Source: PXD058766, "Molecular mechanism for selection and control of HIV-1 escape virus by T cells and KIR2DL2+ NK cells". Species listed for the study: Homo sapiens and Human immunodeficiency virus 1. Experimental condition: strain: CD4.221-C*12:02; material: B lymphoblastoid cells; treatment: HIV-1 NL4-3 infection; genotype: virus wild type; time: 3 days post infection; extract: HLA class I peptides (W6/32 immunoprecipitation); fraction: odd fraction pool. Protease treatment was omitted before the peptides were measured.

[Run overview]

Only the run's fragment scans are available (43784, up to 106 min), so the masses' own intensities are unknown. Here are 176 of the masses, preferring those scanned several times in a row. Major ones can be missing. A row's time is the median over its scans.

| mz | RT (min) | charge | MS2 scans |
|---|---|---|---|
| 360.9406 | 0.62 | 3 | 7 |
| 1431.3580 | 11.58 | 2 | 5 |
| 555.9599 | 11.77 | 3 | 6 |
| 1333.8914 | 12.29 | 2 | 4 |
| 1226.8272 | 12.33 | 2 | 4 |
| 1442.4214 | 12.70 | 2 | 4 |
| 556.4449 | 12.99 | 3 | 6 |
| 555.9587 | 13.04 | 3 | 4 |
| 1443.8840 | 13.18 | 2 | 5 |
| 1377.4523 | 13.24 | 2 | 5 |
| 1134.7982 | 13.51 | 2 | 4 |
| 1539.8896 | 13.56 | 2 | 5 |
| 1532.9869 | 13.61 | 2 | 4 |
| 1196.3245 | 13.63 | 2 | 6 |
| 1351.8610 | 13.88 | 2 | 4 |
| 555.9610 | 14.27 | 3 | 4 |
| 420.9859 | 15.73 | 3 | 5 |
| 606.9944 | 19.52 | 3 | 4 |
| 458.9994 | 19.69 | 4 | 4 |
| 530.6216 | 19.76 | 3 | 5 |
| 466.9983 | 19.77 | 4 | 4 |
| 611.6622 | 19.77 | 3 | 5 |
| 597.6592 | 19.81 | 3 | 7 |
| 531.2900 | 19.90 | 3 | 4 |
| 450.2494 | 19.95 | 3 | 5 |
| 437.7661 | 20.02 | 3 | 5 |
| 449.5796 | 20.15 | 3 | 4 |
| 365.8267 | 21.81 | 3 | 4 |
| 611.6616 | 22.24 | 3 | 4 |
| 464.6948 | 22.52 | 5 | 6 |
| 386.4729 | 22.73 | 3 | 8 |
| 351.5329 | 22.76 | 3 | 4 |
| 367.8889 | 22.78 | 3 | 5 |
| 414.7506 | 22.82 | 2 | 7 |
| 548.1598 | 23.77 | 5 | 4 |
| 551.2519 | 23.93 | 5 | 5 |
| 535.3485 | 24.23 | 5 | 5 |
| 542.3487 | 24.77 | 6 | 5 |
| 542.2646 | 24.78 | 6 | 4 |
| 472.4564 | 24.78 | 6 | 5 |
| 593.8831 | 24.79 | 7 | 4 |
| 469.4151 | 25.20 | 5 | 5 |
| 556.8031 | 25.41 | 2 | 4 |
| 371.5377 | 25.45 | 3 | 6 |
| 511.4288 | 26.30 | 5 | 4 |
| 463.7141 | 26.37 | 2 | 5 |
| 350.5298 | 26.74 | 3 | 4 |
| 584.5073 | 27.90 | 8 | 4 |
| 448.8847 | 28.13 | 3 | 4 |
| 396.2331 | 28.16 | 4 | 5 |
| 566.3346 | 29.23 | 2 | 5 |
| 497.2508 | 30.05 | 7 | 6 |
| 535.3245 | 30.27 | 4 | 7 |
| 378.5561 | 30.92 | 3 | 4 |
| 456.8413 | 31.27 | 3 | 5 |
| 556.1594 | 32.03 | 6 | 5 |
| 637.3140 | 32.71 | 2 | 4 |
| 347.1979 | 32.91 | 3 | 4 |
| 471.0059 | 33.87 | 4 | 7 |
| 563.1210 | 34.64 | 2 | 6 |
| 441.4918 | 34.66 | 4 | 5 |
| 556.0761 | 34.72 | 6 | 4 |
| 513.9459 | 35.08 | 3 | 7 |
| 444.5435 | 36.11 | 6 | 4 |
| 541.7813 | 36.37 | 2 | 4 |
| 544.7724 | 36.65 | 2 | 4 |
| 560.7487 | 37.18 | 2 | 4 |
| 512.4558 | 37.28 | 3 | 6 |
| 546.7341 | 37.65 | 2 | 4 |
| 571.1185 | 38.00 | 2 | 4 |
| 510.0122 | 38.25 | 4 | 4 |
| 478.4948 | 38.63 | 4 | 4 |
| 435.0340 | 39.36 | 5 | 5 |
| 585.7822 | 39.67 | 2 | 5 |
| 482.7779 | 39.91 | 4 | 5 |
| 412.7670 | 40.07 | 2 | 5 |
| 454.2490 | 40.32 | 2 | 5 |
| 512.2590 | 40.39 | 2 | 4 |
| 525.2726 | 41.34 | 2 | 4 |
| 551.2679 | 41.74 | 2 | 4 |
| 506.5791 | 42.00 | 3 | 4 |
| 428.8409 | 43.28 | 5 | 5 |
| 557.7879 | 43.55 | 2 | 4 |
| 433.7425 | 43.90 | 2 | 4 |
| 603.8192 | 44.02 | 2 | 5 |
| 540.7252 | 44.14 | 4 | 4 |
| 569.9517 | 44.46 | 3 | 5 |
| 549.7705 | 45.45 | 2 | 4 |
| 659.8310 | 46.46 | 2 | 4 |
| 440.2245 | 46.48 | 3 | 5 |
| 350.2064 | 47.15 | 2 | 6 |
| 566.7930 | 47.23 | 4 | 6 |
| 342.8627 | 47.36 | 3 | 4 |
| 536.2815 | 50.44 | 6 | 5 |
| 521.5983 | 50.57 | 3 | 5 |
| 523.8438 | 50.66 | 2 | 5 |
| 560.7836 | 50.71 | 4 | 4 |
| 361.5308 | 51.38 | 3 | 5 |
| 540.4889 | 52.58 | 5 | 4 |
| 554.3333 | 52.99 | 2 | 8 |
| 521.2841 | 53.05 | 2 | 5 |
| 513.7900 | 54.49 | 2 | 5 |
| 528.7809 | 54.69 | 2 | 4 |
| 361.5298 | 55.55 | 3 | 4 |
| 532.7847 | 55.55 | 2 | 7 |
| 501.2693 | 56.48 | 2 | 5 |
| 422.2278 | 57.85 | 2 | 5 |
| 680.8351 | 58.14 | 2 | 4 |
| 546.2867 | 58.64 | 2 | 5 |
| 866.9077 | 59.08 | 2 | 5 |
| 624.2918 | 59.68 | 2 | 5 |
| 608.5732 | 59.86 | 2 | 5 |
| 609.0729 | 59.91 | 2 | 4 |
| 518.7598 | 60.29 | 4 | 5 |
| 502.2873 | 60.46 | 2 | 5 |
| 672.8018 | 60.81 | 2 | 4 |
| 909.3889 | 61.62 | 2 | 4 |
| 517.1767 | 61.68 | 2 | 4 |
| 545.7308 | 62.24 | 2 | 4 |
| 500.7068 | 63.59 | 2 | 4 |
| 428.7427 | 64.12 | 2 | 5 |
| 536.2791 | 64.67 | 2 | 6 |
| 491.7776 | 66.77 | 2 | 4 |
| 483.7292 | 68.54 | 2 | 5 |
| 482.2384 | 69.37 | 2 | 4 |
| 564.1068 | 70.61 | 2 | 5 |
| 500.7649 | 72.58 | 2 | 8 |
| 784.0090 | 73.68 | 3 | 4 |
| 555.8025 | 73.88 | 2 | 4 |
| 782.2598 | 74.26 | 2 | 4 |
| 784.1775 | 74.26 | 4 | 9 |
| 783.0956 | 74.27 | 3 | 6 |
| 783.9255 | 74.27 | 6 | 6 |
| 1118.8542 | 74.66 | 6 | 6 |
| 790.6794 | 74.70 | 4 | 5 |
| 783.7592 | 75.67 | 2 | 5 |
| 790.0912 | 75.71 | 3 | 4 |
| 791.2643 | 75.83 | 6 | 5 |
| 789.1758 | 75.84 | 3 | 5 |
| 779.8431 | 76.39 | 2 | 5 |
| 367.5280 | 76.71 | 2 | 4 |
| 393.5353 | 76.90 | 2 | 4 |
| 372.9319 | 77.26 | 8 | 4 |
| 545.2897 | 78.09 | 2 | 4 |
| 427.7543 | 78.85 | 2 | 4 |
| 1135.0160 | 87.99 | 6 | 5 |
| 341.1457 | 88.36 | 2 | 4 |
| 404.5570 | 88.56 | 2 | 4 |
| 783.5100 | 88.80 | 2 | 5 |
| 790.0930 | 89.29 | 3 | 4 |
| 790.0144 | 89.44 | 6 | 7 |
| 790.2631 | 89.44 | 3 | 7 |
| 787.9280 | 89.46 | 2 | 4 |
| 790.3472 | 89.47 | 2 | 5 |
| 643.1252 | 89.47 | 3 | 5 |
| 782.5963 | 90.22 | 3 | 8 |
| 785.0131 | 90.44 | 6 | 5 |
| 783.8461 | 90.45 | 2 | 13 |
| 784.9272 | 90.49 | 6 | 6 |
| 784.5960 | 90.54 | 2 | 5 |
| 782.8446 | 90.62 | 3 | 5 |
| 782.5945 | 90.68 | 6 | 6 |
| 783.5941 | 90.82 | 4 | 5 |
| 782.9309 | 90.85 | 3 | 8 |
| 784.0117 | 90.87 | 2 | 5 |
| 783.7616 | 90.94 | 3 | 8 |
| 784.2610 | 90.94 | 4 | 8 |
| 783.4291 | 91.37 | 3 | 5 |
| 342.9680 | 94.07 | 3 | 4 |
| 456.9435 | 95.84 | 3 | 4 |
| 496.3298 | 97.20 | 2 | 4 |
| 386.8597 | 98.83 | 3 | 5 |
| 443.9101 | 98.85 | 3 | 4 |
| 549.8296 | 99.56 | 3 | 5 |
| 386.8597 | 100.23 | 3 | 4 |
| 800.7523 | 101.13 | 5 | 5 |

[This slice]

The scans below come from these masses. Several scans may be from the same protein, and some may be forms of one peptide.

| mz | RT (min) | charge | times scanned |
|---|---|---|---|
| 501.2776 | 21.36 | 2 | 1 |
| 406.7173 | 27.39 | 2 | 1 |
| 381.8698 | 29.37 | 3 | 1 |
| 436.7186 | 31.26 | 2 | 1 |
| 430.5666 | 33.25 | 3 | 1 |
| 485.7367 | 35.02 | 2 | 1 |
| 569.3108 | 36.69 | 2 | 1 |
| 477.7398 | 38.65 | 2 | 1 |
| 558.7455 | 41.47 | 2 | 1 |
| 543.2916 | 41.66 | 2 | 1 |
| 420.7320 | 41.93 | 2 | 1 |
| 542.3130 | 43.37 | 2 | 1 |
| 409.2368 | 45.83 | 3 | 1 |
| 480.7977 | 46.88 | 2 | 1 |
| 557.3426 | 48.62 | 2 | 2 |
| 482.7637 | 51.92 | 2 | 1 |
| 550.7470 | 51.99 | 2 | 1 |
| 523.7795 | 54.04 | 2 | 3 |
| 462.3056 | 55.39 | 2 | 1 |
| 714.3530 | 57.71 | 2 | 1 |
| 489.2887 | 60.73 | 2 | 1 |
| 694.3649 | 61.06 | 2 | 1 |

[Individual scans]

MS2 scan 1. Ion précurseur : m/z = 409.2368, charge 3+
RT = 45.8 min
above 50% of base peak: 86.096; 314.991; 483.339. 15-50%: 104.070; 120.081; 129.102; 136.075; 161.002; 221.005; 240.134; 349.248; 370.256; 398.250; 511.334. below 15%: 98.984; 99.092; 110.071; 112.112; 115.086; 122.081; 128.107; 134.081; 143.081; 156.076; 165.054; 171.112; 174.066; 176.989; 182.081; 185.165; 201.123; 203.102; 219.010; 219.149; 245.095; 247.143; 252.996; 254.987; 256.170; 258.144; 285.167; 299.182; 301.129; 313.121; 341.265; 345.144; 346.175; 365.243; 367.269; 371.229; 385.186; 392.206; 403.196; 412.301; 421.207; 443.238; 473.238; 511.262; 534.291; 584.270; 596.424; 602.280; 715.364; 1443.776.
Peak annotations: y1 +Y = 182.081 | y2 +Y = 345.144 | y3 +K = 473.238 | y4 +E = 602.280 | y5 +I = 715.364 | b2 +AA = 143.081 | b3 +R = 299.182 | b4 +V = 398.250 | b5 +I = 511.334 | b5^2+ = 256.170 | y4-18 = 584.270 | a2 = 115.086 | a4 = 370.256 | a5 = 483.339 | internal IEK = 371.229 | internal EKY-18 = 403.196 | internal EKY = 421.207 | internal IEKY = 534.291 | immonium L/I = 86.096 | immonium Y = 136.075
Rank 1: AARVIIEKYY
Certainty: 99%
From: Small ribosomal subunit protein eS17 (RPS17, P08708)

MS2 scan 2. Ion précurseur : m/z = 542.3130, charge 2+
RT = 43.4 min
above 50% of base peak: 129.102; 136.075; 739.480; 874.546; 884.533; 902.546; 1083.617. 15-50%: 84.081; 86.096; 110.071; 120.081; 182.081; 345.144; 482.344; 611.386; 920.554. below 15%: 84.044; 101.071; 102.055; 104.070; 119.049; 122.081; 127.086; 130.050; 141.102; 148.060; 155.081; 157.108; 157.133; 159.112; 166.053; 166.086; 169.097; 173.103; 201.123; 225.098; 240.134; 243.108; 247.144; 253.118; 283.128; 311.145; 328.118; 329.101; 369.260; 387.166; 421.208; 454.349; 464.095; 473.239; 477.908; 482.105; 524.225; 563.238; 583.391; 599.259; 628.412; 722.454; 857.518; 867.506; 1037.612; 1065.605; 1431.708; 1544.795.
Against scan 1, this peptide measures about 142.08 Da lighter. The peaks in common include scan 1's y1, y2 and y3. Shifted by that mass: scan 1's b5 to 369.260 (b3 here).
Peak annotations: y1 +Y = 182.081 | y2 +Y = 345.144 | y3 +K = 473.239 | b3 +RVI = 369.260 | b4 +I = 482.344 | b5 +E = 611.386 | b6 +K = 739.480 | b7 +Y = 902.546 | b6-17 = 722.454 | b7-18 = 884.533 | a4 = 454.349 | a5 = 583.391 | a7 = 874.546 | parent = 1083.617 | internal EKY = 421.208 | immonium E-18 = 84.044 | immonium K-17 = 84.081 | immonium L/I = 86.096 | immonium E = 102.055 | immonium Y = 136.075
Rank 1: RVIIEKYY
Certainty: 99%
From: Small ribosomal subunit protein eS17 (RPS17, P08708)

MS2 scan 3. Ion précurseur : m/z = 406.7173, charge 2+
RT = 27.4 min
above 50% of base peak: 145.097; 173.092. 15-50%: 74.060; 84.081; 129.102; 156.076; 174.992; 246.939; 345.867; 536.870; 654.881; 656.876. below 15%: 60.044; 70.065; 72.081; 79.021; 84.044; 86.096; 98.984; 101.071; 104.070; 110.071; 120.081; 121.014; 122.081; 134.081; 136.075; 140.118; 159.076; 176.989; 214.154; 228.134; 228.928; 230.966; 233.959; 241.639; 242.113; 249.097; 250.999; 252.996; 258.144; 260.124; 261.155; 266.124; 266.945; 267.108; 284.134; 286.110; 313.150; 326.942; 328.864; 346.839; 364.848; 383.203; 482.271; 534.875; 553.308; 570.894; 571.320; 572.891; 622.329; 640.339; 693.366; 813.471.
Peak annotations: y1 +H = 156.076 | y2 +Q = 284.134 | y3 +V = 383.203 | y4 +V = 482.271 | y4^2+ = 241.639 | y5 +A = 553.308 | y6 +S = 640.339 | b2 +TA = 173.092 | b3 +S = 260.124 | y2-18 = 266.124 | y2-17 = 267.108 | y6-18 = 622.329 | y7-18 = 693.366 | b3-18 = 242.113 | b4-18 = 313.150 | a1 = 74.060 | a2 = 145.097 | internal AS = 159.076 | internal VQ = 228.134 | internal SAV = 258.144 | immonium S = 60.044 | immonium V = 72.081 | immonium Q-17 = 84.044 | immonium Q = 101.071 | immonium H = 110.071
Rank 1: TASAVVQH
Certainty: 99%
From: Splicing factor 3B subunit 1 (SF3B1, O75533)

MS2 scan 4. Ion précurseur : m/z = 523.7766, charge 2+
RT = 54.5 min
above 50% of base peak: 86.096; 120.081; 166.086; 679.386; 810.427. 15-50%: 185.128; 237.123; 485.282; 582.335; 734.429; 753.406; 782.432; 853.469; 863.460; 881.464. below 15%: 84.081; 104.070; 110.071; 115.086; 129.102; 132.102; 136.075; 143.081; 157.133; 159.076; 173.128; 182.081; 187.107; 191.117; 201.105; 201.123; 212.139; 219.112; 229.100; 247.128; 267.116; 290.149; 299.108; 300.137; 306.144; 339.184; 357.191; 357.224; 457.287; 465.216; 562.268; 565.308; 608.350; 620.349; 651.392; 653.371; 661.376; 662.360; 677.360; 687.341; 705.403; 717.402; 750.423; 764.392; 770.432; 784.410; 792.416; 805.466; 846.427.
Peak annotations: y1 +F = 166.086 | y2 +A = 237.123 | y4 +PM = 465.216 | y5 +P = 562.268 | y7 +RQ = 846.427 | b2 +SL = 201.123 | b3 +R = 357.224 | b4 +Q = 485.282 | b5 +P = 582.335 | b6 +P = 679.386 | b7 +M = 810.427 | b8 +A = 881.464 | y2-18 = 219.112 | b5-17 = 565.308 | b6-18 = 661.376 | b6-17 = 662.360 | b7-18 = 792.416 | b8-18 = 863.460 | a2 = 173.128 | a4 = 457.287 | a6 = 651.392 | a7 = 782.432 | a8 = 853.469 | internal PM-28 = 201.105 | internal PM = 229.100 | internal PMA = 300.137 | immonium L/I = 86.096 | immonium F = 120.081
Rank 1: SLRQPPMAF
Certainty: 99%
From: Putative P2Y purinoceptor 10 (P2RY10, O00398)

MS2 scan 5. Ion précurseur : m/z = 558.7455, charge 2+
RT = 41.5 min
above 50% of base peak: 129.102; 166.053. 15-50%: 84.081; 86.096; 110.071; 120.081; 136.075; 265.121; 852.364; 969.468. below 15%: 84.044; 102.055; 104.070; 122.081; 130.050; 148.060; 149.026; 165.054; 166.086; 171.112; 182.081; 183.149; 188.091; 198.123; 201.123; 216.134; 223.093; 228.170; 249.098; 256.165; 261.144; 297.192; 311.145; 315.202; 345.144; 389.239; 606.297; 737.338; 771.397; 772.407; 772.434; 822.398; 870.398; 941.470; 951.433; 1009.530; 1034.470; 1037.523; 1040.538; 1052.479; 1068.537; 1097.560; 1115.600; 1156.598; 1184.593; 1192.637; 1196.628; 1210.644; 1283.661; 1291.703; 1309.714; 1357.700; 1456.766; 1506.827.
Peak annotations: y1 +M[Oxidation] = 166.053 | y2 +V = 265.121 | b5 = 606.297 | b6 +M = 737.338 | b7 +D = 852.364 | b8 +V = 951.433 | y1-64 = 102.055 | y2-64 = 201.123 | immonium Y = 136.075
Rank 1: NARTYMDVM[Oxidation]
Certainty: 98%
From: Splicing factor 3B subunit 1 (SF3B1, O75533)

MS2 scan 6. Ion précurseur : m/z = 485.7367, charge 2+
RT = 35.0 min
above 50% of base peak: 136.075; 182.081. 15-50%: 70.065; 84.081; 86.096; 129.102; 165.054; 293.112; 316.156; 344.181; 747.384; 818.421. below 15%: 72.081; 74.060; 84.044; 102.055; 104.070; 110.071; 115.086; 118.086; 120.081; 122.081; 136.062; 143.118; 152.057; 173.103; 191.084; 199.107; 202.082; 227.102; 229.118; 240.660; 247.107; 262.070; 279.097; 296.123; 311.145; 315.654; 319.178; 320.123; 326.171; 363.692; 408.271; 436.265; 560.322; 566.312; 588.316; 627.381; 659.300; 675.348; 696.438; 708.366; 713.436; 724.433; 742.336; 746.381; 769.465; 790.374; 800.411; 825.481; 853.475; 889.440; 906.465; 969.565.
Peak annotations: y1 +Y = 182.081 | y2 +N = 296.123 | b6 = 588.316 | b7 +S = 675.348 | y2-17 = 279.097 | b5-18^2+ = 229.118 | a2 = 191.084 | a3 = 319.178 | a6 = 560.322 | immonium K-17 = 84.081 | immonium L/I = 86.096 | immonium Y = 136.075
Rank 1: M[Oxidation]AKAGLSNY
Certainty: 90%
From: Glucose-6-phosphate exchanger SLC37A4 (SLC37A4, O43826)

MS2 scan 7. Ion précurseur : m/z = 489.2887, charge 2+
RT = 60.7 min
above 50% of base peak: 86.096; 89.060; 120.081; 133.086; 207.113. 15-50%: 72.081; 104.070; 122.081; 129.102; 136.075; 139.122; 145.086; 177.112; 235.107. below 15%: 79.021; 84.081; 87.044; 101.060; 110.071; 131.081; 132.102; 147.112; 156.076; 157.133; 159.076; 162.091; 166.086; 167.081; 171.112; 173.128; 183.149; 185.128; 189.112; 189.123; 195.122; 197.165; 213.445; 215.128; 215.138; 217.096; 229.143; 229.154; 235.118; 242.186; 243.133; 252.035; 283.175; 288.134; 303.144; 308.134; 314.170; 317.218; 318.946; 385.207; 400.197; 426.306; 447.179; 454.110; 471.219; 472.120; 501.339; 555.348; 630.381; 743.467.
Peak annotations: y2 +LG = 189.123 | y3 +K = 317.218 | y5 +AI = 501.339 | y6 +E = 630.381 | y7 +I = 743.467 | b2 +YA = 235.107 | y2-18 = 171.112 | b2-18 = 217.096 | a2 = 207.113 | internal AIE = 314.170 | internal AIEA = 385.207 | internal AIKL = 426.306 | immonium K-17 = 84.081 | immonium L/I = 86.096 | immonium Y = 136.075
Rank 1: YAIEAIKLG
Certainty: 95%
From: Proteasome subunit alpha type-5 (PSMA5, P28066)

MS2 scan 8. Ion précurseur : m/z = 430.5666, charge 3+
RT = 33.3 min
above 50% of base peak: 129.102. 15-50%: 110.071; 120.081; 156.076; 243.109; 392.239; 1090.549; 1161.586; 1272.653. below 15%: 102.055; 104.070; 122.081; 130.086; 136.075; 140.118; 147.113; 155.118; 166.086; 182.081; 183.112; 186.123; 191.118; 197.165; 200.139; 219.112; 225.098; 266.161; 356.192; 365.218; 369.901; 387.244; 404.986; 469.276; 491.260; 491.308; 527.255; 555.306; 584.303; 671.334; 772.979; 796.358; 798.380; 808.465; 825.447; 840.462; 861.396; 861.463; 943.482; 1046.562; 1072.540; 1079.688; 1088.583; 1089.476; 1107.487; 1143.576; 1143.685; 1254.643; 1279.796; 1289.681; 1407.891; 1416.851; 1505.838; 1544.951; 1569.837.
Peak annotations: y1 +H = 156.076 | y2 +S = 243.109 | y3 +I = 356.192 | y4 +L = 469.276 | y5 +D = 584.303 | y6 +S = 671.334 | y9 +SGK = 943.482 | y10 +F = 1090.549 | y11 +A = 1161.586 | b2 +KA = 200.139 | b5 +FSG = 491.260 | y2-18 = 225.098 | y10-18 = 1072.540 | y11-18 = 1143.576 | b2-17 = 183.112 | parent = 1289.681 | immonium H = 110.071 | immonium F = 120.081
Rank 1: KAFSGKSDLISH
Certainty: 99%
From: Zinc finger protein 322 (ZNF322, Q6U7Q0)

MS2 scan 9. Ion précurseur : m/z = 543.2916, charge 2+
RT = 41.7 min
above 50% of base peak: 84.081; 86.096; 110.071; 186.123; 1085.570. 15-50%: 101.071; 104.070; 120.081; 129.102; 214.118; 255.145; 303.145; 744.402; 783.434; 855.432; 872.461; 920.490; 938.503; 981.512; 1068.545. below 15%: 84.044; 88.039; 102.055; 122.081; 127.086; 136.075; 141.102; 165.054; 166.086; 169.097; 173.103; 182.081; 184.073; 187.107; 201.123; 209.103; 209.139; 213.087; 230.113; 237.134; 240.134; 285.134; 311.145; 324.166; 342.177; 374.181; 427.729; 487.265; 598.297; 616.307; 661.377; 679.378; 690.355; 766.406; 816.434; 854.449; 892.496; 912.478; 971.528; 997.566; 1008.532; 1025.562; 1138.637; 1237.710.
Peak annotations: y1 +F = 166.086 | y2 +H = 303.145 | y3 +A = 374.181 | y4 +L = 487.265 | y5 +E = 616.307 | y6 +K = 744.402 | y7 +Q = 872.461 | y8 +V = 971.528 | b2 +NV = 214.118 | b3 +Q = 342.177 | b7 = 783.434 | b8 +H = 920.490 | y2-18 = 285.134 | y5-18 = 598.297 | y7-18 = 854.449 | y7-17 = 855.432 | y7-18^2+ = 427.729 | b3-18 = 324.166 | b7-17 = 766.406 | a2 = 186.123 | a8 = 892.496 | parent = 1085.570 | internal AH = 209.103 | immonium E-18 = 84.044 | immonium K-17 = 84.081 | immonium L/I = 86.096 | immonium Q = 101.071 | immonium E = 102.055 | immonium H = 110.071 | immonium F = 120.081
Rank 1: NVQKELAHF
Certainty: 99%
From: Ribosomal biogenesis factor (RBIS, Q8N0T1)

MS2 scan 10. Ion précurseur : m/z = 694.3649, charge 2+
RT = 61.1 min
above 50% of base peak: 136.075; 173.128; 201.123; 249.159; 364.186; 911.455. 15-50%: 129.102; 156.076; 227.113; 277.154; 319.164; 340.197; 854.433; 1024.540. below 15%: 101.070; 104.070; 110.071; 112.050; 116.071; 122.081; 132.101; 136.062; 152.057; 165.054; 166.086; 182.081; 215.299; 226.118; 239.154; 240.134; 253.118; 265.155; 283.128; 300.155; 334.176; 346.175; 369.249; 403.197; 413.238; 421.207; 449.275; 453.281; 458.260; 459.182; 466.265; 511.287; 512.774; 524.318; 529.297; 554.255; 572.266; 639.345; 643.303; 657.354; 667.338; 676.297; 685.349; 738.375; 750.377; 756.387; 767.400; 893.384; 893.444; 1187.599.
Peak annotations: y1 +H = 156.076 | y2 +A = 227.113 | y3 +I = 340.197 | y4 +L = 453.281 | y5 +A = 524.318 | y6 +D = 639.345 | y7 +Q = 767.400 | y8 +S = 854.433 | y9 +G = 911.455 | y10 +I = 1024.540 | y10^2+ = 512.774 | y11 +Y = 1187.599 | b2 +SI = 201.123 | b3 +Y = 364.186 | y7-17 = 750.377 | y9-18 = 893.444 | b3-18 = 346.175 | a2 = 173.128 | internal IY-28 = 249.159 | internal IY = 277.154 | internal DAL = 300.155 | internal YIG = 334.176 | internal ALIA = 369.249 | internal DALI = 413.238 | internal YIGS = 421.207 | immonium Q = 101.070 | immonium H = 110.071 | immonium Y = 136.075
Rank 1: SIYIGSQDALIAH
Certainty: 99%
From: Splicing factor 3B subunit 1 (SF3B1, O75533)

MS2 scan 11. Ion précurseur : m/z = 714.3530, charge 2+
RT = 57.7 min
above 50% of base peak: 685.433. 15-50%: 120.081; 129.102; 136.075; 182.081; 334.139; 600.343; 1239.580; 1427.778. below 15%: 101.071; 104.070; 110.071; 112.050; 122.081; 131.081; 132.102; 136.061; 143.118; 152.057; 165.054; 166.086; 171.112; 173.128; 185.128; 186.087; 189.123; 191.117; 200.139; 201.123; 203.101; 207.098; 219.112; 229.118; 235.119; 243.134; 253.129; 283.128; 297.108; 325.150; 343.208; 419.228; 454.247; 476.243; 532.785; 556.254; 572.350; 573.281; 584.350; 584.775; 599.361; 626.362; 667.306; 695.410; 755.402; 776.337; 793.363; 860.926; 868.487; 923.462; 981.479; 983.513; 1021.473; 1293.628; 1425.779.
Peak annotations: y2 +VA = 189.123 | y9 = 981.479 | b2 +FA = 219.112 | b3 +D = 334.139 | b6 +LGY = 667.306 | b8 +KQ = 923.462 | b10^2+ +MN = 584.775 | b11 +A = 1239.580 | y2-18 = 171.112 | a2 = 191.117 | immonium Q = 101.071 | immonium F = 120.081 | immonium Y = 136.075
Rank 1: FADLGYKQMNAVA
Certainty: 98%
From: Putative P2Y purinoceptor 10 (P2RY10, O00398)

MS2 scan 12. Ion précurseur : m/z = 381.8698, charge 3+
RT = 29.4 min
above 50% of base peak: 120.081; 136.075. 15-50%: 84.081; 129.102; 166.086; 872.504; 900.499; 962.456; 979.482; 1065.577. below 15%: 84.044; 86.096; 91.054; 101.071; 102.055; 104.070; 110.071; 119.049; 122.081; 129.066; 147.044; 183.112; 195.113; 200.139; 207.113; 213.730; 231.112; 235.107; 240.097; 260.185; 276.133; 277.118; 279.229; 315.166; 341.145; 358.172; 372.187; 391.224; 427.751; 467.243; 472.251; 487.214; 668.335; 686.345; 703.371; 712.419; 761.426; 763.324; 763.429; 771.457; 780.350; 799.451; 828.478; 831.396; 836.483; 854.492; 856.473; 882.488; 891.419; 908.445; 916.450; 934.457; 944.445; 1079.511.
Peak annotations: no assignments
Rank 1: none found

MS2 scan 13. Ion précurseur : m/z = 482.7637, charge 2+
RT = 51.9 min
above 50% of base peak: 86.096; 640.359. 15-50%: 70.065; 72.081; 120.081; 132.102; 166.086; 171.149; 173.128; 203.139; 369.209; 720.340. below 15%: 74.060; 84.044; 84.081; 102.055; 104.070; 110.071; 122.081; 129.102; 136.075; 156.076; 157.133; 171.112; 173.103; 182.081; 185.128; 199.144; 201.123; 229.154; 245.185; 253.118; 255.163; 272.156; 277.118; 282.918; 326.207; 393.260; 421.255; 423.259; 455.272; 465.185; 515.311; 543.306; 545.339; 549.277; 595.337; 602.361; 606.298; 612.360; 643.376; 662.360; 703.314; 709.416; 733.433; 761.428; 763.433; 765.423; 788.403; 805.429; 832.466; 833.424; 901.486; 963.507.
Peak annotations: y1 +L = 132.102 | y2 +L = 245.185 | b5 = 549.277 | b6 +G = 606.298 | b7 +N = 720.340 | b8 +L = 833.424 | b7-17 = 703.314 | a8 = 805.429 | immonium L/I = 86.096 | immonium F = 120.081
Rank 1: SARFSGNLL
Certainty: 98%
From: Protein transport protein Sec61 subunit alpha isoform 1 (SEC61A1, P61619)

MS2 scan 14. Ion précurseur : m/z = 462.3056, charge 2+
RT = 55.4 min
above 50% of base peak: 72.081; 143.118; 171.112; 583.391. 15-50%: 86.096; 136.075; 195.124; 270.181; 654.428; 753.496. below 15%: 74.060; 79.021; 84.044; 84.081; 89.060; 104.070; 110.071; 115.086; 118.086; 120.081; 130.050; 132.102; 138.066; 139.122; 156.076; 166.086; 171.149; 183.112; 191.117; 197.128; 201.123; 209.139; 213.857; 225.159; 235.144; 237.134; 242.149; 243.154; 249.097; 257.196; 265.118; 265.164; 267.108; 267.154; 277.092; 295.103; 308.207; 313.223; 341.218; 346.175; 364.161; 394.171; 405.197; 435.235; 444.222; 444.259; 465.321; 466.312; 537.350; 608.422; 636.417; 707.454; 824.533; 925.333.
Peak annotations: y1 +V = 118.086 | y5 = 583.391 | y6 +A = 654.428 | y7 +V = 753.496 | y8 +A = 824.533 | b2 +VA = 171.112 | b3 +V = 270.181 | b4 +A = 341.218 | b7 +PRL = 707.454 | a2 = 143.118 | a4 = 313.223 | internal AVA = 242.149 | internal PRLV = 466.312 | immonium V = 72.081 | immonium L/I = 86.096
Rank 1: VAVAPRLVV
Certainty: 99%
From: Peroxisomal leader peptide-processing protease (TYSND1, Q2T9J0)

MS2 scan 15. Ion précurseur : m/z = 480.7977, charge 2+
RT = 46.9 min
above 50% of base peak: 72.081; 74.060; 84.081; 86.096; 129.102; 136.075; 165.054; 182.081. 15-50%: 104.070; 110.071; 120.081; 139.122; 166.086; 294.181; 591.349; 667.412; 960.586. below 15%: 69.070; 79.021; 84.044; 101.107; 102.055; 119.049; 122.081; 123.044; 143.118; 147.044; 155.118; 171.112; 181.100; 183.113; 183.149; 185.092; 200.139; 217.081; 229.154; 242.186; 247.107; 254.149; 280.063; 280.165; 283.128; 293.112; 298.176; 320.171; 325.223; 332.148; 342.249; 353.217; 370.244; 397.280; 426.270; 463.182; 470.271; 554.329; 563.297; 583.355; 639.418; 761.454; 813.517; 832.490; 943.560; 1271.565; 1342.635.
Peak annotations: y1 +F = 166.086 | y2 +K = 294.181 | y5 +PSI = 591.349 | y7 +AV = 761.454 | y8 +A = 832.490 | b2 +KA = 200.139 | b4 +AV = 370.244 | b6 +PS = 554.329 | b7 +I = 667.412 | b2-17 = 183.113 | b3-17 = 254.149 | b4-17 = 353.217 | a1 = 101.107 | a4 = 342.249 | a7 = 639.418 | parent = 960.586 | internal PSI-18 = 280.165 | internal PSI = 298.176 | internal PSIK = 426.270 | immonium V = 72.081 | immonium K-17 = 84.081 | immonium L/I = 86.096 | immonium F = 120.081
Rank 1: KAAVPSIKF
Certainty: 99%
From: Phosphoglycerate kinase 1 (PGK1, P00558)

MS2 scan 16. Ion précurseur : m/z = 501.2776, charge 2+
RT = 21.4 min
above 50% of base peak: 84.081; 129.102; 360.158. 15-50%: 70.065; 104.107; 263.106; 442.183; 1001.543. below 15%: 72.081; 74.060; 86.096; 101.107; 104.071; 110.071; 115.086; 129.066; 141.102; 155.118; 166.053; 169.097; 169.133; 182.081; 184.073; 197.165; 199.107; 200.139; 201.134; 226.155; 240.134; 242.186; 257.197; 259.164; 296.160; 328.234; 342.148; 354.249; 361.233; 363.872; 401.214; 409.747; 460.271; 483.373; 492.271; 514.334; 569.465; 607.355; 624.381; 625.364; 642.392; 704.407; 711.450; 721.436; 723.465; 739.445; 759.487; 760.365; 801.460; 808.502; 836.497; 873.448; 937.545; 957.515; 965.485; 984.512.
Peak annotations: y1 +M[Oxidation] = 166.053 | y2 +P = 263.106 | y3 +P = 360.158 | y7 = 760.365 | y8 +I = 873.448 | b2 +KI = 242.186 | b6 = 642.392 | b7 +P = 739.445 | b8 +P = 836.497 | y2-64 = 199.107 | y3-64 = 296.160 | y3-18 = 342.148 | b6-18 = 624.381 | b6-17 = 625.364 | b7-18 = 721.436 | b8-18^2+ = 409.747 | a1 = 101.107 | a7 = 711.450 | a8 = 808.502 | parent-18^2+ = 492.271 | parent = 1001.543 | internal KNGT = 401.214 | immonium P = 70.065 | immonium T = 74.060 | immonium K-17 = 84.081 | immonium L/I = 86.096
Rank 1: KIKNGTPPM[Oxidation]
Certainty: 99%
From: Splicing factor 3B subunit 1 (SF3B1, O75533)

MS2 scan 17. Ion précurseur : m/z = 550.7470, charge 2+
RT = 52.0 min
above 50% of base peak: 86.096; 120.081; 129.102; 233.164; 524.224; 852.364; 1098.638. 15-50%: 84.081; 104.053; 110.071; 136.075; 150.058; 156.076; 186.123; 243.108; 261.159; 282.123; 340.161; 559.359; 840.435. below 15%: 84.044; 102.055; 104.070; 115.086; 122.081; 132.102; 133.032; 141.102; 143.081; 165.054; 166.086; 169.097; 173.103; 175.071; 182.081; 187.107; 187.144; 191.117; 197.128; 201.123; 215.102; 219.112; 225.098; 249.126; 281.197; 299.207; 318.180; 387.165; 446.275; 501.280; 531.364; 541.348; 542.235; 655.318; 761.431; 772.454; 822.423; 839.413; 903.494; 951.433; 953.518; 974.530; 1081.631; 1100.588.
Compared with scan 5, the neutral mass is about 16.00 Da lighter. Recurring here: that scan's b7 and b8. Moved by the same mass: scan 5's y1 to 150.058, y2 to 249.126.
Peak annotations: y1 +M = 150.058 | y2 +V = 249.126 | b7 = 852.364 | b8 +V = 951.433 | parent-17^2+ = 542.235 | immonium M = 104.053 | immonium Y = 136.075
Rank 1: NARTYMDVM
Certainty: 70%
From: Splicing factor 3B subunit 1 (SF3B1, O75533), if the peptide is right

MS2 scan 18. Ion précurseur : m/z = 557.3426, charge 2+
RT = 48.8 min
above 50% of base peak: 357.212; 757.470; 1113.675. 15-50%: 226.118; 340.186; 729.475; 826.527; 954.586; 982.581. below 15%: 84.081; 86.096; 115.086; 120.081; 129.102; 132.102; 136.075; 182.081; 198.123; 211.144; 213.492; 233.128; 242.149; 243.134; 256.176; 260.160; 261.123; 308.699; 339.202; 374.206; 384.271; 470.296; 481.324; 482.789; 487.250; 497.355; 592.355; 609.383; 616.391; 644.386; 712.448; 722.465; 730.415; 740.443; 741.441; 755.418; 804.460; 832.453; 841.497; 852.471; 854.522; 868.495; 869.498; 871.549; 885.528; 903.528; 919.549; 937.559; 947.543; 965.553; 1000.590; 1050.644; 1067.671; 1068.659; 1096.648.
Peak annotations: y1 +I = 132.102 | y2 +Q = 260.160 | y3 +P = 357.212 | y4 +L = 470.296 | y6 +PY = 730.415 | b2 +RV = 256.176 | b3 +K = 384.271 | b4 +P = 481.324 | b5 +Y = 644.386 | b6 +L = 757.470 | b7 +P = 854.522 | b8 +Q = 982.581 | y2-18 = 242.149 | y2-17 = 243.134 | y3-18 = 339.202 | y3-17 = 340.186 | b6-17 = 740.443 | b8-17 = 965.553 | b8-18^2+ = 482.789 | a5 = 616.391 | a6 = 729.475 | a7 = 826.527 | a8 = 954.586 | parent = 1113.675 | internal PQ-28 = 198.123 | internal LP = 211.144 | internal PQ = 226.118 | internal PY-28 = 233.128 | internal PY = 261.123 | internal PYL = 374.206 | immonium K-17 = 84.081 | immonium L/I = 86.096 | immonium Y = 136.075
Rank 1: RVKPYLPQI
Certainty: 99%
From: Splicing factor 3B subunit 1 (SF3B1, O75533)

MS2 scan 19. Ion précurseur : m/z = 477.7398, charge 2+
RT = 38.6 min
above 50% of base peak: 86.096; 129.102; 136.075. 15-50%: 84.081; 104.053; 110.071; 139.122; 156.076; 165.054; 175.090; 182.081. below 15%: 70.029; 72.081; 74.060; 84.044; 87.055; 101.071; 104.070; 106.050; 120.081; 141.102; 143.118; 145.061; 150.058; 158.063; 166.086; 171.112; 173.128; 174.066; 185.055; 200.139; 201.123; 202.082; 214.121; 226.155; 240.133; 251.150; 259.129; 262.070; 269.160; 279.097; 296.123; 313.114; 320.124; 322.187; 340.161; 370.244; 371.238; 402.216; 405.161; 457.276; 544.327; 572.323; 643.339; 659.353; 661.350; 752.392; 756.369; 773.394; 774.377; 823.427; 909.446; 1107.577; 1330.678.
Compared with scan 6, this peptide measures about 15.99 Da lighter. Recurring here: that scan's y1 and y2. Shifted by that mass: scan 6's b6 to 572.323, b7 to 659.353.
Peak annotations: y1 +Y = 182.081 | y2 +N = 296.123 | y7 = 752.392 | y8 +A = 823.427 | b4 = 402.216 | b6 +GL = 572.323 | b7 +S = 659.353 | b8 +N = 773.394 | y2-17 = 279.097 | b8-17 = 756.369 | a2 = 175.090 | a6 = 544.327 | internal GL-28 = 143.118 | internal GL = 171.112 | internal LS-28 = 173.128 | internal AK = 200.139 | internal LS = 201.123 | internal SN = 202.082 | internal KAGL = 370.244 | immonium K-17 = 84.081 | immonium L/I = 86.096 | immonium N = 87.055 | immonium M = 104.053 | immonium Y = 136.075
Rank 1: MAKAGLSNY
Certainty: 99%
From: Glucose-6-phosphate exchanger SLC37A4 (SLC37A4, O43826)

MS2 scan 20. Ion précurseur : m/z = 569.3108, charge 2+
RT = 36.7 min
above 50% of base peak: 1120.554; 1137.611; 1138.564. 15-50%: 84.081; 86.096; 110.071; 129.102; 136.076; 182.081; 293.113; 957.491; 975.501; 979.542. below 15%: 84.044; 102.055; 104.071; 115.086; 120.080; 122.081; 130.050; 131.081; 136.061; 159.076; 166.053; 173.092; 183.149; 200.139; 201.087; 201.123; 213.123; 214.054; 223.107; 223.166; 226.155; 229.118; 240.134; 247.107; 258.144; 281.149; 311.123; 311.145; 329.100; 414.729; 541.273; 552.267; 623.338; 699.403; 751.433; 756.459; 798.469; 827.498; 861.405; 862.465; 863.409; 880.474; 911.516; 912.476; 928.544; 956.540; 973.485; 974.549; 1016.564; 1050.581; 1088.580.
Peak annotations: y1 +Y = 182.081 | y2 +E = 311.123 | y5 +KLA = 623.338 | y6 +K = 751.433 | y7 +E = 880.474 | y8 +V = 979.542 | y9 +A = 1050.581 | b2 +SA = 159.076 | b3 +V = 258.144 | b7 = 756.459 | b8 +A = 827.498 | b9 +E = 956.540 | y2-18 = 293.113 | y7-18 = 862.465 | b3-18 = 240.134 | a2 = 131.081 | a9 = 928.544 | parent = 1137.611 | immonium E-18 = 84.044 | immonium K-17 = 84.081 | immonium L/I = 86.096 | immonium E = 102.055 | immonium Y = 136.076
Rank 1: SAVEKKLAEY
Certainty: 99%
From: Histone acetyltransferase type B catalytic subunit (HAT1, O14929)

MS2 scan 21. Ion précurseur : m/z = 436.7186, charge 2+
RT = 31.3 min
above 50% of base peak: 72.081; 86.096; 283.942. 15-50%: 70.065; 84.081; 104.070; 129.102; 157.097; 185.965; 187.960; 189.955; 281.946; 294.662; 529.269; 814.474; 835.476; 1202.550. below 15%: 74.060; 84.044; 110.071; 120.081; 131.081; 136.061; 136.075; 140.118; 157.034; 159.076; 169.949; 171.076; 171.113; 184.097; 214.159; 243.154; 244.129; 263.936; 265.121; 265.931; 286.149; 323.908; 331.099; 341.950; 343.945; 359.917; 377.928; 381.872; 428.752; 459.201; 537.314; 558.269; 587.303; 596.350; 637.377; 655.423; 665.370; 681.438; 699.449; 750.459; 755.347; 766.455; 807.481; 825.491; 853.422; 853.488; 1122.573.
Peak annotations: y2 +VM[Oxidation] = 265.121 | y4 +GH = 459.201 | y5 +V = 558.269 | b2 +VG = 157.097 | b3 +S = 244.129 | y8-18 = 755.347 | a2 = 129.102 | immonium V = 72.081 | immonium H = 110.071
Rank 1: VGSAVGHVM[Oxidation]
Certainty: 90%
Other candidates: SINVGHM[Oxidation]V (10%)
From: Coiled-coil-helix-coiled-coil-helix domain-containing protein 10, mitochondrial (CHCHD10, Q8WYQ3)

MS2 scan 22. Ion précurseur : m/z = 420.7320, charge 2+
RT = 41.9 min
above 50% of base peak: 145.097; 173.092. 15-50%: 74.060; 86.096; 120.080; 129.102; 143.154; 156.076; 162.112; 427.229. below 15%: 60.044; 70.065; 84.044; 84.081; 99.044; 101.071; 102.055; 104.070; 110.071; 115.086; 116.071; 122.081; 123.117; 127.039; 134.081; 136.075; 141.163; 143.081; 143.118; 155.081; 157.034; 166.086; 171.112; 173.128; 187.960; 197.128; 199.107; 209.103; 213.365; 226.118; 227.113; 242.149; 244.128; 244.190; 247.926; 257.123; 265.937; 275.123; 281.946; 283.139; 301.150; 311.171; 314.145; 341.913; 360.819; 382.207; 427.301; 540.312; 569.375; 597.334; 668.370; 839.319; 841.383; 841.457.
Peak annotations: y1 +H = 156.076 | y2 +A = 227.113 | y3 +S = 314.145 | y4 +L = 427.229 | y5 +I = 540.312 | y6 +G = 597.334 | y7 +A = 668.370 | b2 +TA = 173.092 | b3 +A = 244.128 | b4 +G = 301.150 | y2-18 = 209.103 | b2-18 = 155.081 | b3-18 = 226.118 | b4-18 = 283.139 | a1 = 74.060 | a2 = 145.097 | internal AA-28 = 115.086 | internal AA = 143.081 | internal GI-28 = 143.118 | internal GI = 171.112 | internal AGI = 242.149 | immonium S = 60.044 | immonium L/I = 86.096 | immonium H = 110.071
Rank 1: TAAGILSAH
Certainty: 99%
From: Pyrroline-5-carboxylate reductase 2 (PYCR2, Q96C36)

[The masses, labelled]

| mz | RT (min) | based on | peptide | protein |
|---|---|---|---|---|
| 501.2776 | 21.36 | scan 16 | KIKNGTPPM[Oxidation] | SF3B1 |
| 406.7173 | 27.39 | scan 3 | TASAVVQH | SF3B1 |
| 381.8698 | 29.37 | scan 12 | not assigned | - |
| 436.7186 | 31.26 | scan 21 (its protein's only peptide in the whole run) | VGSAVGHVM[Oxidation] | CHCHD10 (rests on one peptide) |
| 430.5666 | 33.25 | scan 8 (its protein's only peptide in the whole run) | KAFSGKSDLISH | ZNF322 (rests on one peptide) |
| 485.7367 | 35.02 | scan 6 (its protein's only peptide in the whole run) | M[Oxidation]AKAGLSNY | SLC37A4 (rests on one peptide) |
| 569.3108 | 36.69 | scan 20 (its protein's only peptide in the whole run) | SAVEKKLAEY | HAT1 (rests on one peptide) |
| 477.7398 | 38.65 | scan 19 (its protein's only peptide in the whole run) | MAKAGLSNY | SLC37A4 (rests on one peptide) |
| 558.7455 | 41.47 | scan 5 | NARTYMDVM[Oxidation] | SF3B1 |
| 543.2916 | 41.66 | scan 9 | NVQKELAHF | RBIS |
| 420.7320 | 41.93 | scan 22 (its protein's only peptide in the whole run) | TAAGILSAH | PYCR2 (rests on one peptide) |
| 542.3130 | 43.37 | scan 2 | RVIIEKYY | RPS17 |
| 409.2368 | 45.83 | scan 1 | AARVIIEKYY | RPS17 |
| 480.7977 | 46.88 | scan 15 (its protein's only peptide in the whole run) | KAAVPSIKF | PGK1 (rests on one peptide) |
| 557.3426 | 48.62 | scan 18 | RVKPYLPQI | SF3B1 |
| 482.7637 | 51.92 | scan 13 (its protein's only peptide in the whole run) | SARFSGNLL | SEC61A1 (rests on one peptide) |
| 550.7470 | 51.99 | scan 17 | NARTYMDVM (uncertain) | SF3B1, if the peptide is right |
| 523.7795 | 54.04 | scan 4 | SLRQPPMAF | P2RY10 |
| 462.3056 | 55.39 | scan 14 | VAVAPRLVV | TYSND1 |
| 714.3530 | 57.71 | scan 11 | FADLGYKQMNAVA | P2RY10 |
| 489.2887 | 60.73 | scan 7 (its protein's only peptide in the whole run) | YAIEAIKLG | PSMA5 (rests on one peptide) |
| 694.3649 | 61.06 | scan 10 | SIYIGSQDALIAH | SF3B1 |

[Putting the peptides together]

- Scans 1 and 2: 2 peptides of Small ribosomal subunit protein eS17 (RPS17, P08708). These scans cover residues 12-21 of its 135 residues.
- Scans 3, 5, 10, 16 and 18: 5 peptides of Splicing factor 3B subunit 1 (SF3B1, O75533). These scans cover residues 148-156, 503-511, 924-932, 1187-1194 and 1271-1283 of its 1304 residues. Scan 17 may belong here too.
- Scans 4 and 11: 2 peptides of Putative P2Y purinoceptor 10 (P2RY10, O00398). These scans cover residues 182-194 and 224-232 of its 339 residues.